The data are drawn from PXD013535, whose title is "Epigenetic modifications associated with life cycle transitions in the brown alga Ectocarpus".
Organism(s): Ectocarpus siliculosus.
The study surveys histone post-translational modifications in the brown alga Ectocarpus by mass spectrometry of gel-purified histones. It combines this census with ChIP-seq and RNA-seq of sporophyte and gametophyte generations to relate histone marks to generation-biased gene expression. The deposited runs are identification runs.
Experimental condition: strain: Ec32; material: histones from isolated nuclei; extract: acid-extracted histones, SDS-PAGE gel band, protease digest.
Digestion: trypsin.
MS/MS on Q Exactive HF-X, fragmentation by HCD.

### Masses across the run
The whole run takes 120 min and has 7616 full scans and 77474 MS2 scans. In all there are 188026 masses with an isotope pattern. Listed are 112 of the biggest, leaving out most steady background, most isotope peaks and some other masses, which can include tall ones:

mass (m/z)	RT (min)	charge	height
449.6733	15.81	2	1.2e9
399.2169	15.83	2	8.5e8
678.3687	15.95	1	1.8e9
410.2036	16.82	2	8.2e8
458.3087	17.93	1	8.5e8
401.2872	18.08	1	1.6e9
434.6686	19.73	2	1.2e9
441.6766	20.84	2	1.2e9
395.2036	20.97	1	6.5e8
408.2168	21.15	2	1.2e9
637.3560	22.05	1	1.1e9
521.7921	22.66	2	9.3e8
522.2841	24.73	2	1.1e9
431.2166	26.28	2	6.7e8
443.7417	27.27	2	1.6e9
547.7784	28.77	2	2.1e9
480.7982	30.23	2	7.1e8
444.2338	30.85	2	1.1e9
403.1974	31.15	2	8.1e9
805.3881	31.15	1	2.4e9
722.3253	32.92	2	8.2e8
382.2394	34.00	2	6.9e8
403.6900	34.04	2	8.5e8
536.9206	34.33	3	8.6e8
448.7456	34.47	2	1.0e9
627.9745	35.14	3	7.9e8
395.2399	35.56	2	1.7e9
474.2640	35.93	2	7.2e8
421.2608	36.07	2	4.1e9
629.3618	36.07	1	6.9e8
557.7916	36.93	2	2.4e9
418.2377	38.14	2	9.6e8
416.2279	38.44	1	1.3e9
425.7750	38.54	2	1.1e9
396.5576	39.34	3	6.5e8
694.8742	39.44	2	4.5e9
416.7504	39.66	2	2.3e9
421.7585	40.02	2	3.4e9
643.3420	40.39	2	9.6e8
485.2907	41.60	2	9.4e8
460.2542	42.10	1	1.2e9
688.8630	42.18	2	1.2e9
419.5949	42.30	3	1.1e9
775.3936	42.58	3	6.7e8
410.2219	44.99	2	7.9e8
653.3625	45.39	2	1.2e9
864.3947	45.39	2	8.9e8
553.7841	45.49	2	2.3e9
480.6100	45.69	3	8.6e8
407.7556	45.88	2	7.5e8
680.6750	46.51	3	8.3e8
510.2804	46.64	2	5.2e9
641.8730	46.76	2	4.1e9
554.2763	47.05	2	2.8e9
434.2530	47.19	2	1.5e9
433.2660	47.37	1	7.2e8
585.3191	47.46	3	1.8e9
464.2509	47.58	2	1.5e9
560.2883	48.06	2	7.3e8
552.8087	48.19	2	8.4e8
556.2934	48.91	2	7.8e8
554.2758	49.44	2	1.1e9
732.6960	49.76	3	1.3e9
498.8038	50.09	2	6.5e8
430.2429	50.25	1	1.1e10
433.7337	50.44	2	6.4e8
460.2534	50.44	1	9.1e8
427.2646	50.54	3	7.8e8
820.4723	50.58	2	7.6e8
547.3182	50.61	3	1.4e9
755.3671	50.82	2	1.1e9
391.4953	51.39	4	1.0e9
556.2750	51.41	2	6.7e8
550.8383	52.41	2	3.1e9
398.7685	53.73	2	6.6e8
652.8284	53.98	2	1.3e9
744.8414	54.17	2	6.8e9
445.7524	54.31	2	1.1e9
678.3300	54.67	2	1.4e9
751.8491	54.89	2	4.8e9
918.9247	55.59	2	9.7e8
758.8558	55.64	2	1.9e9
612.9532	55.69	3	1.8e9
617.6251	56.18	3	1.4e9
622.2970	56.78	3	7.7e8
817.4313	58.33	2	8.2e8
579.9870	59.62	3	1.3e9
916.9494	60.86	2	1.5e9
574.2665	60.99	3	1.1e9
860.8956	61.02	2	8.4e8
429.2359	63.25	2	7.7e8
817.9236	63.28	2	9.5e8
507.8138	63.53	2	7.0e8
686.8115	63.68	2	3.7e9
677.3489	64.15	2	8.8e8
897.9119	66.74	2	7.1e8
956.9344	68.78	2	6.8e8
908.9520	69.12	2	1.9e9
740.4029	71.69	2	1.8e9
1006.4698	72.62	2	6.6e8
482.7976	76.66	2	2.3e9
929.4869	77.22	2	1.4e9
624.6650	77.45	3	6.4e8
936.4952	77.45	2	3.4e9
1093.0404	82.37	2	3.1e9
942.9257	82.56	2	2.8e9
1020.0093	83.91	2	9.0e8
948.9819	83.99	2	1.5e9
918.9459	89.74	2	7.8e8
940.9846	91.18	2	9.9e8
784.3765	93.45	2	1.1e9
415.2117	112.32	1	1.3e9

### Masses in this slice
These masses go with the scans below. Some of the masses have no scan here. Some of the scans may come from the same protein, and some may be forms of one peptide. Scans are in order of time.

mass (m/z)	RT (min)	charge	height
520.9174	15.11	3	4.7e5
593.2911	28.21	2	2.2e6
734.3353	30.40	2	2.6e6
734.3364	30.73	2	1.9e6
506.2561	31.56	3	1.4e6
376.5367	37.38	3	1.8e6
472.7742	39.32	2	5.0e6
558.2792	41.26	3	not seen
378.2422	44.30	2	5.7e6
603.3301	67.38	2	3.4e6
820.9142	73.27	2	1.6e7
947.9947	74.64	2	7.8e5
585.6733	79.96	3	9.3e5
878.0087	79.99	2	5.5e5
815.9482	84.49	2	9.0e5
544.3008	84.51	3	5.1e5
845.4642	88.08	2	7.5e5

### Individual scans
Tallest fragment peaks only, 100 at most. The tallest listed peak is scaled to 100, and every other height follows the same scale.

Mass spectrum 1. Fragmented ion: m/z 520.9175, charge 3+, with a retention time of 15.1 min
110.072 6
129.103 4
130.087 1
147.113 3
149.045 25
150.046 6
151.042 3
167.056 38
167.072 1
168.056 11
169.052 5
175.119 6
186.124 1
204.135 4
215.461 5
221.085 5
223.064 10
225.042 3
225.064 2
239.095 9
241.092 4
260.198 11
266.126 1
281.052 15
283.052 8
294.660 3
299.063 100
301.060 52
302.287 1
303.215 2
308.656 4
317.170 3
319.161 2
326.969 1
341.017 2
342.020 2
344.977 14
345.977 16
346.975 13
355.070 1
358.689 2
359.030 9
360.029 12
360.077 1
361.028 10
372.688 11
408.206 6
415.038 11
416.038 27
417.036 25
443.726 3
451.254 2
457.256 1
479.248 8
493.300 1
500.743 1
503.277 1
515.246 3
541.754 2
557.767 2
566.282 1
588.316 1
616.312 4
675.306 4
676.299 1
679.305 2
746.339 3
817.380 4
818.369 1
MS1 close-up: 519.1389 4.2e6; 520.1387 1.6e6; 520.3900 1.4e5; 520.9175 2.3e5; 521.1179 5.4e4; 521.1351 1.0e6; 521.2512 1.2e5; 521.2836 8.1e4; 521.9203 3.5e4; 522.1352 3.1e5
Assigned peaks: {"y1 +K": 147.113, "y2 +G": 204.135, "y3 +D": 319.161, "y8": 675.306, "y9 +A": 746.339, "y10 +A": 817.380, "y12^2+ +HQ": 541.754, "b4": 479.248, "b5 +H": 616.312, "b5^2+": 308.656, "b6^2+ +Q": 372.688, "b7^2+ +A": 408.206, "b8^2+ +A": 443.726, "b10^2+ +GG": 500.743, "b12^2+ +GG": 557.767, "b14^2+ +QD": 679.305, "y1-18": 129.103, "y1-17": 130.087, "y2-18": 186.124, "a4": 451.254, "a5": 588.316, "p-17^3+": 515.246, "imm(H)": 110.072}
Peptide call: RGQHHQAAGGGGQDGK, 90%
From: EF-hand domain-containing protein (Esi_0023_0082, D8LIW6)

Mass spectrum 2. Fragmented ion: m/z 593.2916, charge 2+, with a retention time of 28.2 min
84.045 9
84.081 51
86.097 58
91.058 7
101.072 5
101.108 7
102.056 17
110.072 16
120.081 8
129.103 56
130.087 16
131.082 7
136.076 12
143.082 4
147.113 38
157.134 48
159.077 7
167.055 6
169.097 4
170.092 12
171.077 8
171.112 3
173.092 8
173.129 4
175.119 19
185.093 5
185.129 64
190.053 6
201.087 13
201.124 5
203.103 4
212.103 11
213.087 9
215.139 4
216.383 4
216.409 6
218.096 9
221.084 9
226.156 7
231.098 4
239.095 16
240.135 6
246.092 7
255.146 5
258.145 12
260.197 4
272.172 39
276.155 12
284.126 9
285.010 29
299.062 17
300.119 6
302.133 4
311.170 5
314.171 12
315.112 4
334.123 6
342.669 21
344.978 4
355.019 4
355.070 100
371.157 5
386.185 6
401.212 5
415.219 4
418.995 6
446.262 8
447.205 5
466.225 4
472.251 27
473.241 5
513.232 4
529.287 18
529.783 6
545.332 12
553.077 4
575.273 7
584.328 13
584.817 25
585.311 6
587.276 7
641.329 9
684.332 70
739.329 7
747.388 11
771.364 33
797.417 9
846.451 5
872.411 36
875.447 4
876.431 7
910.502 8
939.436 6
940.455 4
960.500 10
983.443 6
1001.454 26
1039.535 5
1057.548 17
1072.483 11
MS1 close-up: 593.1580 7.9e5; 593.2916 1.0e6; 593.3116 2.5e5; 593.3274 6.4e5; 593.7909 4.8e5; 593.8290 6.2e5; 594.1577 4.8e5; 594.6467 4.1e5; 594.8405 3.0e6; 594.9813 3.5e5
Assigned peaks: {"y1 +R": 175.119, "y2 +P": 272.172, "y3 +E": 401.212, "y4 +A": 472.251, "y5 +D": 587.276, "y6 +P": 684.332, "y6^2+": 342.669, "y7 +S": 771.364, "y7^2+": 386.185, "y8 +T": 872.411, "y9 +E": 1001.454, "y10 +A": 1072.483, "b2 +LA": 185.129, "b3 +E": 314.171, "b4 +T": 415.219, "y2-17": 255.146, "y9-18": 983.443, "a2": 157.134, "internal-PDA": 284.126, "internal-SPD": 300.119, "internal-AET": 302.133, "internal-SPDA": 371.157, "imm(E-18)": 84.045, "imm(L/I)": 86.097, "imm(E)": 102.056}
Peptide call: LAETSPDAEPR, 99%
From: Uncharacterized protein (Esi_0077_0102, D8LSY3)

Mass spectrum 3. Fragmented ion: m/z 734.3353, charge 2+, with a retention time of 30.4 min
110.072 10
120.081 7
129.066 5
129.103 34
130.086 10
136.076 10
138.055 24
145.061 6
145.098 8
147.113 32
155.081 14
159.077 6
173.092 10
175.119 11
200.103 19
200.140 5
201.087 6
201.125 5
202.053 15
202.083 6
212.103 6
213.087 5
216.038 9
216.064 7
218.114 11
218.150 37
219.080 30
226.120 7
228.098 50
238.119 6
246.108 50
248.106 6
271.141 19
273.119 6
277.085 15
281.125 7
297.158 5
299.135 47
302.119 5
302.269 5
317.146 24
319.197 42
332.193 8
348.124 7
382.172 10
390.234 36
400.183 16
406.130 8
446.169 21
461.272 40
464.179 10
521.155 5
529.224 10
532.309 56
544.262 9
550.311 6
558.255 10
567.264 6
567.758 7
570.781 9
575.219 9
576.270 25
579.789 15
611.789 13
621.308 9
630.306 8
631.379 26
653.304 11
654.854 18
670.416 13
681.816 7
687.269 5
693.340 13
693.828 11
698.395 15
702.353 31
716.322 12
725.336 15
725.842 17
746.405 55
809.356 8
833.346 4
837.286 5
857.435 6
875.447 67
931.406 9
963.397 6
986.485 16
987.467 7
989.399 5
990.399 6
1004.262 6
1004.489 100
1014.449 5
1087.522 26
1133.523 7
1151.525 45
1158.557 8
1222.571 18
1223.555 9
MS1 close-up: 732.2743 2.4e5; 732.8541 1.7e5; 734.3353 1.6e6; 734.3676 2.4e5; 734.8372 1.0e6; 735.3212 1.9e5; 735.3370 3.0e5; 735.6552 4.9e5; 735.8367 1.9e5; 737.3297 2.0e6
Assigned peaks: {"y1 +K": 147.113, "y2 +A": 218.150, "y3 +T": 319.197, "y4 +A": 390.234, "y5 +A": 461.272, "y6 +A": 532.309, "y7 +V": 631.379, "y8 +D": 746.405, "y9 +E": 875.447, "y10 +E": 1004.489, "y11 +M[+15.9949]": 1151.525, "y11^2+": 576.270, "y12 +A": 1222.571, "y12^2+": 611.789, "b2 +SG": 145.061, "b3 +T": 246.108, "b4 +A": 317.146, "b5 +M[+15.9949]": 464.179, "b8 +EED": 837.286, "y1-18": 129.103, "y1-17": 130.086, "y2-18": 200.140, "y2-17": 201.125, "y9-18": 857.435, "y10-18": 986.485, "y10-17": 987.467, "y11-64": 1087.522, "y11-18": 1133.523, "y11-18^2+": 567.264, "y11-17^2+": 567.758, "y12-64": 1158.557, "y12-64^2+": 579.789, "y13-18^2+": 653.304, "y14-18^2+": 681.816, "b3-18": 228.098, "b4-18": 299.135, "b5-64": 400.183, "b5-18": 446.169, "b6-64": 529.224, "b6-18": 575.219, "a3": 218.114, "p-18^2+": 725.336, "internal-TA-28": 145.098, "internal-TA-18": 155.081, "internal-GT": 159.077, "internal-TA": 173.092, "internal-AM[+15.9949]": 219.080, "internal-M[+15.9949]E": 277.085, "internal-AM[+15.9949]E": 348.124, "internal-M[+15.9949]EE": 406.130, "internal-M[+15.9949]EED": 521.155, "p-18^2+ isotope": 725.842}
Peptide call: SGTAM[+15.9949]EEDVAAATAK, 99%
From: EF-hand domain-containing protein (Esi_0023_0082, D8LIW6)

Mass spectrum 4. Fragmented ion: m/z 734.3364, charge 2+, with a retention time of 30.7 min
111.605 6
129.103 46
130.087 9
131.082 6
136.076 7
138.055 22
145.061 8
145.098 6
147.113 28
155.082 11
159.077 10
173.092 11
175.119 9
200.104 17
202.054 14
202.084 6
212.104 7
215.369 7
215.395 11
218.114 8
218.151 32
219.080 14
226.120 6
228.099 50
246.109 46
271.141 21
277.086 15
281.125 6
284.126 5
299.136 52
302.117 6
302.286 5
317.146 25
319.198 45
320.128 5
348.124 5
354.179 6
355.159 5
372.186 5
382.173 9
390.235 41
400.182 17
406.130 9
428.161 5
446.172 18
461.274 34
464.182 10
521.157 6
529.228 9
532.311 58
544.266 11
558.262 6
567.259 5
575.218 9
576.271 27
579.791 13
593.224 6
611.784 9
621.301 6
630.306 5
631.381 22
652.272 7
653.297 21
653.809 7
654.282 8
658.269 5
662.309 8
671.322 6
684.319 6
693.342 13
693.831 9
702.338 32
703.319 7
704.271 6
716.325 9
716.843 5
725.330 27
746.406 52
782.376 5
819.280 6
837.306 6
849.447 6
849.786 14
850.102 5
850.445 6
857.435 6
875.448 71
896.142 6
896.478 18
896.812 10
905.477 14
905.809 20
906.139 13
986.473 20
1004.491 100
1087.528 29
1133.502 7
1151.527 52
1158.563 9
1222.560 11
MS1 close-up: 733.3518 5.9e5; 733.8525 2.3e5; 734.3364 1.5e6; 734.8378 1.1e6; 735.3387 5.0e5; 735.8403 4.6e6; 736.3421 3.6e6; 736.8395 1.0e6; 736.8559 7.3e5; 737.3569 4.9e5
The same precursor as scan 3 and at about the same time. Recurring here: scan 3's y7, y8, y9, y10, y11, y11^2+, y12 and y12^2+.
Assigned peaks: {"y1 +K": 147.113, "y2 +A": 218.151, "y3 +T": 319.198, "y4 +A": 390.235, "y5 +A": 461.274, "y6 +A": 532.311, "y7 +V": 631.381, "y8 +D": 746.406, "y9 +E": 875.448, "y10 +E": 1004.491, "y11 +M[+15.9949]": 1151.527, "y11^2+": 576.271, "y12 +A": 1222.560, "y12^2+": 611.784, "y13^2+ +T": 662.309, "b2 +SG": 145.061, "b3 +T": 246.109, "b4 +A": 317.146, "b5 +M[+15.9949]": 464.182, "b6 +E": 593.224, "y1-18": 129.103, "y1-17": 130.087, "y9-18": 857.435, "y10-18": 986.473, "y11-64": 1087.528, "y11-64^2+": 544.266, "y11-18^2+": 567.259, "y12-64": 1158.563, "y12-64^2+": 579.791, "y13-64^2+": 630.306, "b3-18": 228.099, "b4-18": 299.136, "b5-64": 400.182, "b5-18": 446.172, "b6-64": 529.228, "b6-18": 575.218, "b7-64": 658.269, "b8-18": 819.280, "a3": 218.114, "p-64^2+": 702.338, "p-18^2+": 725.330, "internal-GT-28": 131.082, "internal-TA-28": 145.098, "internal-TA-18": 155.082, "internal-GT": 159.077, "internal-TA": 173.092, "internal-AM[+15.9949]": 219.080, "internal-M[+15.9949]E": 277.086, "internal-TAM[+15.9949]-18": 302.117, "internal-TAM[+15.9949]": 320.128, "internal-AM[+15.9949]E": 348.124, "internal-M[+15.9949]EE": 406.130, "internal-M[+15.9949]EED": 521.157}
Peptide call: SGTAM[+15.9949]EEDVAAATAK, 99%
From: EF-hand domain-containing protein (Esi_0023_0082, D8LIW6)

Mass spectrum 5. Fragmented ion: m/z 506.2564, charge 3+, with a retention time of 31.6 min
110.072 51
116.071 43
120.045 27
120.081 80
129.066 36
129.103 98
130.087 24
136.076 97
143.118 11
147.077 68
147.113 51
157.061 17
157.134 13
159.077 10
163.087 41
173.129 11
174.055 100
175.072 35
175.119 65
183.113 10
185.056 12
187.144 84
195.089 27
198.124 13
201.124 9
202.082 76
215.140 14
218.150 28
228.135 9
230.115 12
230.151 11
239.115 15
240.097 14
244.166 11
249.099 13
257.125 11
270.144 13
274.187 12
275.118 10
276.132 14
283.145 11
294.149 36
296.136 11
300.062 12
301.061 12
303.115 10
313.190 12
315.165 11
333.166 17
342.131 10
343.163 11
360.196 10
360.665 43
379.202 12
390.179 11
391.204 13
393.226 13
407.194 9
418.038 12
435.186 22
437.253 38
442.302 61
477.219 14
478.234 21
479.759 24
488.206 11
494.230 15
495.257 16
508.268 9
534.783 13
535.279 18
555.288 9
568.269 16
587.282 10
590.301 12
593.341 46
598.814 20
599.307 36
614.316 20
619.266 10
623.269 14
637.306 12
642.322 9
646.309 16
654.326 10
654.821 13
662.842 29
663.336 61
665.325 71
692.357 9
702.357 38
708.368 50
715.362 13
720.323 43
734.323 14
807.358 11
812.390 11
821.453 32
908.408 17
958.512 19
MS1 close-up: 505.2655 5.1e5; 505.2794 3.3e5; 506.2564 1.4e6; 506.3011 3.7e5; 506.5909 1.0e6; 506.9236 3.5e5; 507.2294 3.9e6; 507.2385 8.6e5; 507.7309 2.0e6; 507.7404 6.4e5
Assigned peaks: {"y1 +R": 175.119, "y2 +V": 274.187, "y3 +Y": 437.253, "y5 +GV": 593.341, "y6 +D": 708.368, "y7 +L": 821.453, "y8 +H": 958.512, "y8^2+": 479.759, "y12^2+": 715.362, "b2 +SS": 175.072, "y9-18^2+": 534.783, "y9-17^2+": 535.279, "y10-18^2+": 598.814, "y10-17^2+": 599.307, "y11-18^2+": 662.842, "y11-17^2+": 663.336, "b2-18": 157.061, "a2": 147.077, "internal-DGVY": 435.186, "imm(H)": 110.072, "imm(Y)": 136.076}
Peptide call: SSQQQHLDGVYVR, 98%
From: Uncharacterized protein (Esi_0077_0102, D8LSY3)

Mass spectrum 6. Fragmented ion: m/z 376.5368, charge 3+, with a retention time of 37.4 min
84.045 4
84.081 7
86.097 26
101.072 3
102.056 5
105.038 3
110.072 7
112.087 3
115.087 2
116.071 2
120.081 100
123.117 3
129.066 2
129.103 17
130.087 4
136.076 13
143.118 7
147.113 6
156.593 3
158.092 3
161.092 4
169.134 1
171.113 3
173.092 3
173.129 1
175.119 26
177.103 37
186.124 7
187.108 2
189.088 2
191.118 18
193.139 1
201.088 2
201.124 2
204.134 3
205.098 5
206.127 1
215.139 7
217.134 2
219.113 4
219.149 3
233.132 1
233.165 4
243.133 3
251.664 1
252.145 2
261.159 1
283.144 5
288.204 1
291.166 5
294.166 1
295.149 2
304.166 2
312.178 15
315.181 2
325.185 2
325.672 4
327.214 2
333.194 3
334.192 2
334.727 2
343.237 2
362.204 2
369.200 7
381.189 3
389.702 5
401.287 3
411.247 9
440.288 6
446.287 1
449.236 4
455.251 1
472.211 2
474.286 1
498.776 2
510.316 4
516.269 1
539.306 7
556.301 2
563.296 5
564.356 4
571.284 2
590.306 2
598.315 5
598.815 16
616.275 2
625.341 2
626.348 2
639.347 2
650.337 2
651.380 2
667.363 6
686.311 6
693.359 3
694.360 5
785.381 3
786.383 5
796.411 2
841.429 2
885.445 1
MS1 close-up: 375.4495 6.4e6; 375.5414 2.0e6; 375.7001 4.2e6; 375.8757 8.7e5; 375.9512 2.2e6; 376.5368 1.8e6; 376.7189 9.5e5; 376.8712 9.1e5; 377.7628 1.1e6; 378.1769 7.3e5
Assigned peaks: {"y1 +R": 175.119, "y2 +H": 312.178, "y2^2+": 156.593, "y3 +G": 369.200, "y5 +GL": 539.306, "y6 +Q": 667.363, "y7 +E": 796.411, "y8^2+ +L": 455.251, "b2 +AF": 219.113, "y1-17": 158.092, "y2-18": 294.166, "y2-17": 295.149, "y4-17^2+": 233.132, "y6-17": 650.337, "y6-17^2+": 325.672, "y7-18^2+": 389.702, "b5-18": 571.284, "a2": 191.118, "internal-GL-28": 143.118, "internal-GL": 171.113, "internal-LE-28": 215.139, "internal-FL-28": 233.165, "internal-LE": 243.133, "internal-FL": 261.159, "imm(E-18)": 84.045, "imm(L/I)": 86.097, "imm(Q)": 101.072, "imm(E)": 102.056, "imm(H)": 110.072, "imm(R-17)": 112.087, "imm(F)": 120.081}
Peptide call: AFLEQGLGHR, 99%
From: EF-hand domain-containing protein (Esi_0023_0082, D8LIW6)
Probable second peptide in the scan: GFVAERDVDVVHR/4 at m/z 375.45, with b2 205.098, b3 304.166, y3 411.247, y4 510.316, y5 625.341

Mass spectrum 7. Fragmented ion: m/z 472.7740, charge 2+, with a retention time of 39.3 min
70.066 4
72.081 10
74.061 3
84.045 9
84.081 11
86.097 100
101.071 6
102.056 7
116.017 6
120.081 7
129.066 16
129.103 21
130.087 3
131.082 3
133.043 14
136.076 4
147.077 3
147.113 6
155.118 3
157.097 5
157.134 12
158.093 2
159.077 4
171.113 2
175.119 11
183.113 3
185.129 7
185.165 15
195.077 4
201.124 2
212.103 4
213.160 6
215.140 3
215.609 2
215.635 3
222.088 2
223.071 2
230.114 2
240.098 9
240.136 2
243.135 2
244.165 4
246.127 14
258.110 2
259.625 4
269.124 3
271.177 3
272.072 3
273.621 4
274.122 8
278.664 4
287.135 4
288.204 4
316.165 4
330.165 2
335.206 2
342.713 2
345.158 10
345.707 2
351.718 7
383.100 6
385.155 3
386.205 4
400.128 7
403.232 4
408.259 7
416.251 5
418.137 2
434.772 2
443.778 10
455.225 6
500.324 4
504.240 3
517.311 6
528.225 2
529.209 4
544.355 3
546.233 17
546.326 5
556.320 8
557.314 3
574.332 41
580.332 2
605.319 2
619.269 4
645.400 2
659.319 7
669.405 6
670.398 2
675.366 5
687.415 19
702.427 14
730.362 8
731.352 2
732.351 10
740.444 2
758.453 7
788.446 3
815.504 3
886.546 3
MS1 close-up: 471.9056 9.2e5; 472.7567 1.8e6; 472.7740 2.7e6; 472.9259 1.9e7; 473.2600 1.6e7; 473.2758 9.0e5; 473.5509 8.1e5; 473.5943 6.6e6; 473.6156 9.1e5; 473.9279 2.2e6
Assigned peaks: {"y1 +K": 147.113, "y5": 546.326, "y6 +E": 675.366, "y7 +L": 788.446, "b2 +GV": 157.097, "y1-17": 130.087, "a2": 129.103, "internal-ASQ-18": 269.124, "internal-ASQ": 287.135, "imm(V)": 72.081, "imm(E-18)": 84.045, "imm(K-17)": 84.081, "imm(L/I)": 86.097, "imm(Q)": 101.071, "imm(E)": 102.056}
Peptide call: GVLEASQLK, 95%
From: EF-hand domain-containing protein (Esi_0023_0082, D8LIW6)
Probable second peptide in the scan: EQC[+57.0215]LALGTQLRK/3 at m/z 472.93, with b2 258.110, b3 418.137, y4 544.355, y5 645.400, y6 702.427, y7 815.504, y8 886.546

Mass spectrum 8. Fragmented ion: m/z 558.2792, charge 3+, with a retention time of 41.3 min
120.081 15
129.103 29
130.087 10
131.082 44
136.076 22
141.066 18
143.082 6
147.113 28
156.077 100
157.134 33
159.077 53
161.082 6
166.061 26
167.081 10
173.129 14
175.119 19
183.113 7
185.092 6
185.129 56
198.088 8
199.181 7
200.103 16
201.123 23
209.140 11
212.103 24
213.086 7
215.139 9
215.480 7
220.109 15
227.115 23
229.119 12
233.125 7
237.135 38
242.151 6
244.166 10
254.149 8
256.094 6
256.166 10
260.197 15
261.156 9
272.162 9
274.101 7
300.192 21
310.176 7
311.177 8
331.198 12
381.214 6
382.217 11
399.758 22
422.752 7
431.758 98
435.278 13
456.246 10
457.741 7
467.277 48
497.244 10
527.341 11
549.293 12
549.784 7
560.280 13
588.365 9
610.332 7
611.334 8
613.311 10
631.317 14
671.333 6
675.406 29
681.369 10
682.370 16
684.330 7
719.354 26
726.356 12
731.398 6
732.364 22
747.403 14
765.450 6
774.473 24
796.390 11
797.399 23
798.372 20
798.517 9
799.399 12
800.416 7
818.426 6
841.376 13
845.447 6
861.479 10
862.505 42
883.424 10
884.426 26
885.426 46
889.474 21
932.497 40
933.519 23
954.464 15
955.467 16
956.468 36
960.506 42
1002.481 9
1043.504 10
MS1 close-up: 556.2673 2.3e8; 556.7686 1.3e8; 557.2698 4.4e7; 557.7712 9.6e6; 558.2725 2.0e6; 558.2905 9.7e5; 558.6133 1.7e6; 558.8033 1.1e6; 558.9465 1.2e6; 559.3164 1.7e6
Assigned peaks: none
Peptide call: unknown

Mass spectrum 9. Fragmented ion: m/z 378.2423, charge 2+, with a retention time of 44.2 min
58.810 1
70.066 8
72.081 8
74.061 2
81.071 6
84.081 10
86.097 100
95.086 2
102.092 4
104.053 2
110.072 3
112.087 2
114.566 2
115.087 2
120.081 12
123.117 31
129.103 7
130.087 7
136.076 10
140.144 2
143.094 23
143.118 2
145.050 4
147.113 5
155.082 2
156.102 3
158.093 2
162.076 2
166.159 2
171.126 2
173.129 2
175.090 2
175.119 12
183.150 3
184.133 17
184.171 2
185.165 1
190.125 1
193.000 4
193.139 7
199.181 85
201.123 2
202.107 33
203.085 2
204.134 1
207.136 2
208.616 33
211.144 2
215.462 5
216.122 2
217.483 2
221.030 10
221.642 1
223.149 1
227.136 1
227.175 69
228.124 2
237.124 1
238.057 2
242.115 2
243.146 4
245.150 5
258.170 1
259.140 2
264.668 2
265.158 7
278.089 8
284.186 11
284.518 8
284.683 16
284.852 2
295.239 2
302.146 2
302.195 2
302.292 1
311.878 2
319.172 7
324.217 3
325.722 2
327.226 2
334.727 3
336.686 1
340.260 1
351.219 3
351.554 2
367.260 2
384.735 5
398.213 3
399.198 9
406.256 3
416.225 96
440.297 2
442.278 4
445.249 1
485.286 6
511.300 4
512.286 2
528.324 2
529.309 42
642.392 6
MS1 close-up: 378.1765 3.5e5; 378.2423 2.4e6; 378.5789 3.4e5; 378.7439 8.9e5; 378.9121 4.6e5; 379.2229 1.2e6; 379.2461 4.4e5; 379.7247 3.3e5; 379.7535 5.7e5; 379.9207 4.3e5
Assigned peaks: {"y1 +R": 175.119, "y3 +GS": 319.172, "y4 +P": 416.225, "y4^2+": 208.616, "y5 +L": 529.309, "y5^2+": 265.158, "y6 +L": 642.392, "b2 +LL": 227.175, "b3 +L": 340.260, "y1-17": 158.093, "y3-17": 302.146, "y4-18": 398.213, "y4-17": 399.198, "y5-18": 511.300, "y5-17": 512.286, "a2": 199.181, "internal-PG": 155.082, "internal-LP-28": 183.150, "internal-LP": 211.144, "internal-PGS": 242.115, "imm(P)": 70.066, "imm(L/I)": 86.097, "imm(R-17)": 112.087}
Peptide call: LLLPGSR, 75%
From: EF-hand domain-containing protein (Esi_0023_0082, D8LIW6), if the peptide is right

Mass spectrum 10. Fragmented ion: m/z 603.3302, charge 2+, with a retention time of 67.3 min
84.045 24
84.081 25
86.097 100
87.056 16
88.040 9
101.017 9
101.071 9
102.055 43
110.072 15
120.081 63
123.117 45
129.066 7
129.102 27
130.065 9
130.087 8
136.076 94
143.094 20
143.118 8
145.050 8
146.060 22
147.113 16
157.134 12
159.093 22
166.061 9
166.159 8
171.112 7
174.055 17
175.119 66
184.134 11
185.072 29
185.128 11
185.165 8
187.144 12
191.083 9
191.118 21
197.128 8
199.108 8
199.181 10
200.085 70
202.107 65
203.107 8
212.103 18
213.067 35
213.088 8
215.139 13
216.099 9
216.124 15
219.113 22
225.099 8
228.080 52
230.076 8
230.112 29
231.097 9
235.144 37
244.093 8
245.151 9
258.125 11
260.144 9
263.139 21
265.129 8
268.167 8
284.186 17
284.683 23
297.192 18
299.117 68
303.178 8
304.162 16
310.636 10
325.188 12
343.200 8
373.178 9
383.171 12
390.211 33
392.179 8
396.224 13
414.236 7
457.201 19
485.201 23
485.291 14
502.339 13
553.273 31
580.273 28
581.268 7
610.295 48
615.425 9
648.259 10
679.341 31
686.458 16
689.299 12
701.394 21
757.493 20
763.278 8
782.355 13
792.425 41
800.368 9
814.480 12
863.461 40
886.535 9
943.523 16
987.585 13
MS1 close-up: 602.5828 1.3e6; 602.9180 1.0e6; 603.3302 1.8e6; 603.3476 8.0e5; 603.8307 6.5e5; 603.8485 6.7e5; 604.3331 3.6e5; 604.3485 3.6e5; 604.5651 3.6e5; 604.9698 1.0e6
Assigned peaks: {"y1 +R": 175.119, "y2 +E": 304.162, "y4 +FE": 580.273, "y5 +V": 679.341, "y6 +L": 792.425, "y7 +A": 863.461, "b2 +AG": 129.066, "b3 +T": 230.112, "b4 +L": 343.200, "b5 +A": 414.236, "b3-18": 212.103, "b4-18": 325.188, "b5-18": 396.224, "a2": 101.071, "imm(E-18)": 84.045, "imm(L/I)": 86.097, "imm(E)": 102.055, "imm(F)": 120.081}
Peptide call: AGTLALVFEER, 99%
From: EF-hand domain-containing protein (Esi_0023_0082, D8LIW6)

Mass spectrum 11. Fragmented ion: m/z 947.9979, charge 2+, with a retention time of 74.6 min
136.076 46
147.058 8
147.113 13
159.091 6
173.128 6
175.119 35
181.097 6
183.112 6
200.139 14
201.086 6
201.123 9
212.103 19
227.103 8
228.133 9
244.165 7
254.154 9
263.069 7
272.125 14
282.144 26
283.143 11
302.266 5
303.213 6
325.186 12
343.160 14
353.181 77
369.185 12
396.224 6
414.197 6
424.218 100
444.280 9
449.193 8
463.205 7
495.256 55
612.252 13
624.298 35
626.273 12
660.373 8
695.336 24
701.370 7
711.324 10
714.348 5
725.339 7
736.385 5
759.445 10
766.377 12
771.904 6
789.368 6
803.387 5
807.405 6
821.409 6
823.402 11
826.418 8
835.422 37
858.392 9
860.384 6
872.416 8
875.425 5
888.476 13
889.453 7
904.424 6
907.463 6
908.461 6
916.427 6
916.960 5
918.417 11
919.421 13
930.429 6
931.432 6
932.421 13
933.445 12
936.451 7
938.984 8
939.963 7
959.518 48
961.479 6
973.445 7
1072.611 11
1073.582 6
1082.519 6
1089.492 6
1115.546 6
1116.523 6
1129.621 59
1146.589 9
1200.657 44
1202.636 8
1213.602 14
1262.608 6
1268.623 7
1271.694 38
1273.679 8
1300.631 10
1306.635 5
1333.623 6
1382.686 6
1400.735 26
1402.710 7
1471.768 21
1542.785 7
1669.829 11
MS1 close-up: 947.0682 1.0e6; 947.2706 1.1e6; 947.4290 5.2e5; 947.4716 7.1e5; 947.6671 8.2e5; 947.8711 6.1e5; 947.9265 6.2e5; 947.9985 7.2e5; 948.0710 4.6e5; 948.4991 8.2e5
Assigned peaks: none
Peptide call: unidentified

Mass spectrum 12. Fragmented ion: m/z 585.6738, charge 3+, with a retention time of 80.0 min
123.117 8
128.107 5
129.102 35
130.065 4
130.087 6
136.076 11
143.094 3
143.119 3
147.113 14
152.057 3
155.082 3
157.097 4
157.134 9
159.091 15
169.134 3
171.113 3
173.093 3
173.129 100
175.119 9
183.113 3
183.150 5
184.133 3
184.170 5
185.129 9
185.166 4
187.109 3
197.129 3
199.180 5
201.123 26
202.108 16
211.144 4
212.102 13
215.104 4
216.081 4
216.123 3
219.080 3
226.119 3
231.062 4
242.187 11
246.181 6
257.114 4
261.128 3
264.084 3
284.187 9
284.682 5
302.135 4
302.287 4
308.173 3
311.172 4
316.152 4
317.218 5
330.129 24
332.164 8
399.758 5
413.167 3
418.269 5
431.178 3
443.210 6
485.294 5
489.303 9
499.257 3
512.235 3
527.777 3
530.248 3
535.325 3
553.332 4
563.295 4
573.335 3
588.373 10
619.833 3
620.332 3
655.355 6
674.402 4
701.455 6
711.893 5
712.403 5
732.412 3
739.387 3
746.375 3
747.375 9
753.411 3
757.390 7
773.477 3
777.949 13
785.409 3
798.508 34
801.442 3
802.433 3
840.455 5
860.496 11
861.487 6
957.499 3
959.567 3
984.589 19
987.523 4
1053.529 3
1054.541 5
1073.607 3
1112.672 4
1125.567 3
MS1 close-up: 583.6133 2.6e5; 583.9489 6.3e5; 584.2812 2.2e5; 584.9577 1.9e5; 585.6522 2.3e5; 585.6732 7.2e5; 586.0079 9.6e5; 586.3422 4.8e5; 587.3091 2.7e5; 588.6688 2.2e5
Assigned peaks: {"y1 +K": 147.113, "y2 +V": 246.181, "y3 +A": 317.218, "y4 +T": 418.269, "y5 +A": 489.303, "y6 +V": 588.373, "y7 +L": 701.455, "y8 +P": 798.508, "y8^2+": 399.758, "y9 +W": 984.589, "y10 +K": 1112.672, "y14^2+": 777.949, "b2 +TV": 201.123, "b3 +D": 316.152, "b4 +D": 431.178, "b5 +V": 530.248, "b8 +LKW": 957.499, "b9^2+ +P": 527.777, "y1-18": 129.102, "y1-17": 130.087, "b2-18": 183.113, "b4-18": 413.167, "b5-18": 512.235, "b7-18": 753.411, "a2": 173.129, "internal-VA-28": 143.119, "internal-AT-18": 155.082, "internal-VA": 171.113, "internal-AT": 173.093, "internal-PL-28": 183.150, "internal-VD-28": 187.109, "internal-PL": 211.144, "internal-VD": 215.104, "internal-DD": 231.062, "internal-LK": 242.187, "internal-VDD": 330.129, "internal-DDVL": 443.210, "internal-PLVATA": 553.332, "imm(W)": 159.091}
Peptide call: TVDDVLKWPLVATAVK, 99%
From: EF-hand domain-containing protein (Esi_0023_0082, D8LIW6)

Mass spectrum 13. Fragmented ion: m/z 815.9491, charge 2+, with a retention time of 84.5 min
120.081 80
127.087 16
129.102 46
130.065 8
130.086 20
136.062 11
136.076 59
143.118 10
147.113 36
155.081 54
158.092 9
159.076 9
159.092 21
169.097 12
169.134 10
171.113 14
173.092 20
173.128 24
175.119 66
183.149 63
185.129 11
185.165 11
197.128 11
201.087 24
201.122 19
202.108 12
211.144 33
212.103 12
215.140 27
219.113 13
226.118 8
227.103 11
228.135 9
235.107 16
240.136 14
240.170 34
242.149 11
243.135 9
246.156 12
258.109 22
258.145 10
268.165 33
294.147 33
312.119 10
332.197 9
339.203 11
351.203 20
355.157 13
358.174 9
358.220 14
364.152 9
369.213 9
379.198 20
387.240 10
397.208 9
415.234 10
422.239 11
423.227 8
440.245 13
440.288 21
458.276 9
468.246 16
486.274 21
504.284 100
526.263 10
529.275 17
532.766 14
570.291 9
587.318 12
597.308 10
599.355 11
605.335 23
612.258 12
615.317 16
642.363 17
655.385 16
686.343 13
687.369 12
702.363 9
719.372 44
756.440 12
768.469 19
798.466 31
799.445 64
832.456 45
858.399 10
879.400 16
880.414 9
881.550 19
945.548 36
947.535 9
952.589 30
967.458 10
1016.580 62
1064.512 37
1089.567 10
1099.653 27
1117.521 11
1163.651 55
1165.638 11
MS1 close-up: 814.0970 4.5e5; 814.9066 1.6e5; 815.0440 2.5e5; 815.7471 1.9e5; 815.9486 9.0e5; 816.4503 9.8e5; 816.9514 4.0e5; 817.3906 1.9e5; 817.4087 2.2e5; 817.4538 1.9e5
Assigned peaks: {"y1 +K": 147.113, "y2 +M[+15.9949]": 294.147, "y4 +PI": 504.284, "y5 +T": 605.335, "y6 +N": 719.372, "y7 +I": 832.456, "y8 +L": 945.548, "y9 +A": 1016.580, "y10 +F": 1163.651, "b2 +AE": 201.087, "b3 +G": 258.109, "b4 +P": 355.157, "b5 +I": 468.246, "b6 +F": 615.317, "b7 +A": 686.343, "b8 +L": 799.445, "y1-18": 129.102, "y1-17": 130.086, "y4-64": 440.288, "y4-18": 486.274, "y5-18": 587.318, "y8-64": 881.550, "y10-64": 1099.653, "b6-18": 597.308, "a2": 173.092, "internal-GPI": 268.165, "internal-IFA": 332.197, "internal-EGPI": 397.208, "internal-GPIF": 415.234, "imm(F)": 120.081}
Peptide call: AEGPIFALINTPIM[+15.9949]K, 99%
From: Uncharacterized protein (Esi_0475_0008, D7G2H0)

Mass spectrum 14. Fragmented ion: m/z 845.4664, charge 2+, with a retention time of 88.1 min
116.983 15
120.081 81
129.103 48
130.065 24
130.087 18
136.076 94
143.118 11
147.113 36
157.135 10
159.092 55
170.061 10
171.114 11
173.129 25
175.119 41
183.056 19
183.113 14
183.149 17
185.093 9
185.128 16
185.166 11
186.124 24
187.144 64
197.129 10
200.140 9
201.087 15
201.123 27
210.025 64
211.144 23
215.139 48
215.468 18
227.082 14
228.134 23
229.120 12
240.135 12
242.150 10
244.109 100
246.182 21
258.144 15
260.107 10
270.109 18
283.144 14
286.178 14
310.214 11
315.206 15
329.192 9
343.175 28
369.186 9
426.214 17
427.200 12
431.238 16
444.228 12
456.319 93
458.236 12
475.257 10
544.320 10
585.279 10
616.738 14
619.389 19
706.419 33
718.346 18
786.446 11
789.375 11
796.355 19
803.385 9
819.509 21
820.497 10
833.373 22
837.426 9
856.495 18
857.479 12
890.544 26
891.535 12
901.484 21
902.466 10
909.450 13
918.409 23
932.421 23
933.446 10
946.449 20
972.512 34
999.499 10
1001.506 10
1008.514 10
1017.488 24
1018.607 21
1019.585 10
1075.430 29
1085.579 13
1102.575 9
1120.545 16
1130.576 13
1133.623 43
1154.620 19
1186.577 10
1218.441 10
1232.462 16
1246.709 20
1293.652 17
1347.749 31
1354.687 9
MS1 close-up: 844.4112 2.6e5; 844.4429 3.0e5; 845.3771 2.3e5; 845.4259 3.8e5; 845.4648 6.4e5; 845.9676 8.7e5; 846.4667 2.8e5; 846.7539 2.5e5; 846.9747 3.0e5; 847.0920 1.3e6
Assigned peaks: {"y1 +K": 147.113, "y2 +V": 246.182, "y4 +PL": 456.319, "y5 +Y": 619.389, "y6 +S": 706.419, "y7 +L": 819.509, "y8 +A": 890.544, "y9 +Q": 1018.607, "y10 +D": 1133.623, "y11 +L": 1246.709, "y12 +T": 1347.749, "b2 +WG": 244.109, "b3 +V": 343.175, "b4 +T": 444.228, "y1-18": 129.103, "y1-17": 130.087, "b4-18": 426.214, "internal-GVT-18": 240.135, "internal-GVT": 258.144, "internal-PLV": 310.214, "imm(Y)": 136.076, "imm(W)": 159.092}
Peptide call: WGVTLDQALSYPLVK, 99%
From: EF-hand domain-containing protein (Esi_0023_0082, D8LIW6)

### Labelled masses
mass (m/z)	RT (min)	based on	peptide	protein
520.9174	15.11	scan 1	RGQHHQAAGGGGQDGK	EF-hand domain-containing protein (D8LIW6)
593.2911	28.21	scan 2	LAETSPDAEPR	Uncharacterized protein (D8LSY3)
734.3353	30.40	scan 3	SGTAM[+15.9949]EEDVAAATAK	EF-hand domain-containing protein (D8LIW6)
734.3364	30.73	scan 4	SGTAM[+15.9949]EEDVAAATAK	EF-hand domain-containing protein (D8LIW6)
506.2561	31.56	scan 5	SSQQQHLDGVYVR	Uncharacterized protein (D8LSY3)
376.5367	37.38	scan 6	AFLEQGLGHR	EF-hand domain-containing protein (D8LIW6)
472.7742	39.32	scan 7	GVLEASQLK	EF-hand domain-containing protein (D8LIW6)
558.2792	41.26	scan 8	not assigned	-
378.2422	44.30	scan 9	LLLPGSR (uncertain)	EF-hand domain-containing protein (D8LIW6), if the peptide is right
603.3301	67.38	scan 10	AGTLALVFEER	EF-hand domain-containing protein (D8LIW6)
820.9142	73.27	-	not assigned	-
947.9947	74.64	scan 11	not assigned	-
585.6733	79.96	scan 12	TVDDVLKWPLVATAVK	EF-hand domain-containing protein (D8LIW6)
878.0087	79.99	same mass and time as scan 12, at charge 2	TVDDVLKWPLVATAVK	EF-hand domain-containing protein (D8LIW6)
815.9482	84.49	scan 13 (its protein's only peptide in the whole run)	AEGPIFALINTPIM[+15.9949]K	Uncharacterized protein (D7G2H0) (rests on one peptide)
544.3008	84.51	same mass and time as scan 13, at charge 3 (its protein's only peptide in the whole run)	AEGPIFALINTPIM[+15.9949]K	Uncharacterized protein (D7G2H0) (rests on one peptide)
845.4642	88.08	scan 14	WGVTLDQALSYPLVK	EF-hand domain-containing protein (D8LIW6)

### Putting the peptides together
- Scans 1, 3, 4, 6, 7, 10, 12 and 14: 7 peptides of EF-hand domain-containing protein (Esi_0023_0082, D8LIW6). These scans cover residues 343-352, 401-409, 425-440, 686-700, 709-724, 1095-1105 and 1228-1242 of its 1481 residues. Scan 9 may belong here too.
- Scans 2 and 5: 2 peptides of Uncharacterized protein (Esi_0077_0102, D8LSY3). These scans cover residues 131-143 and 224-234 of its 339 residues.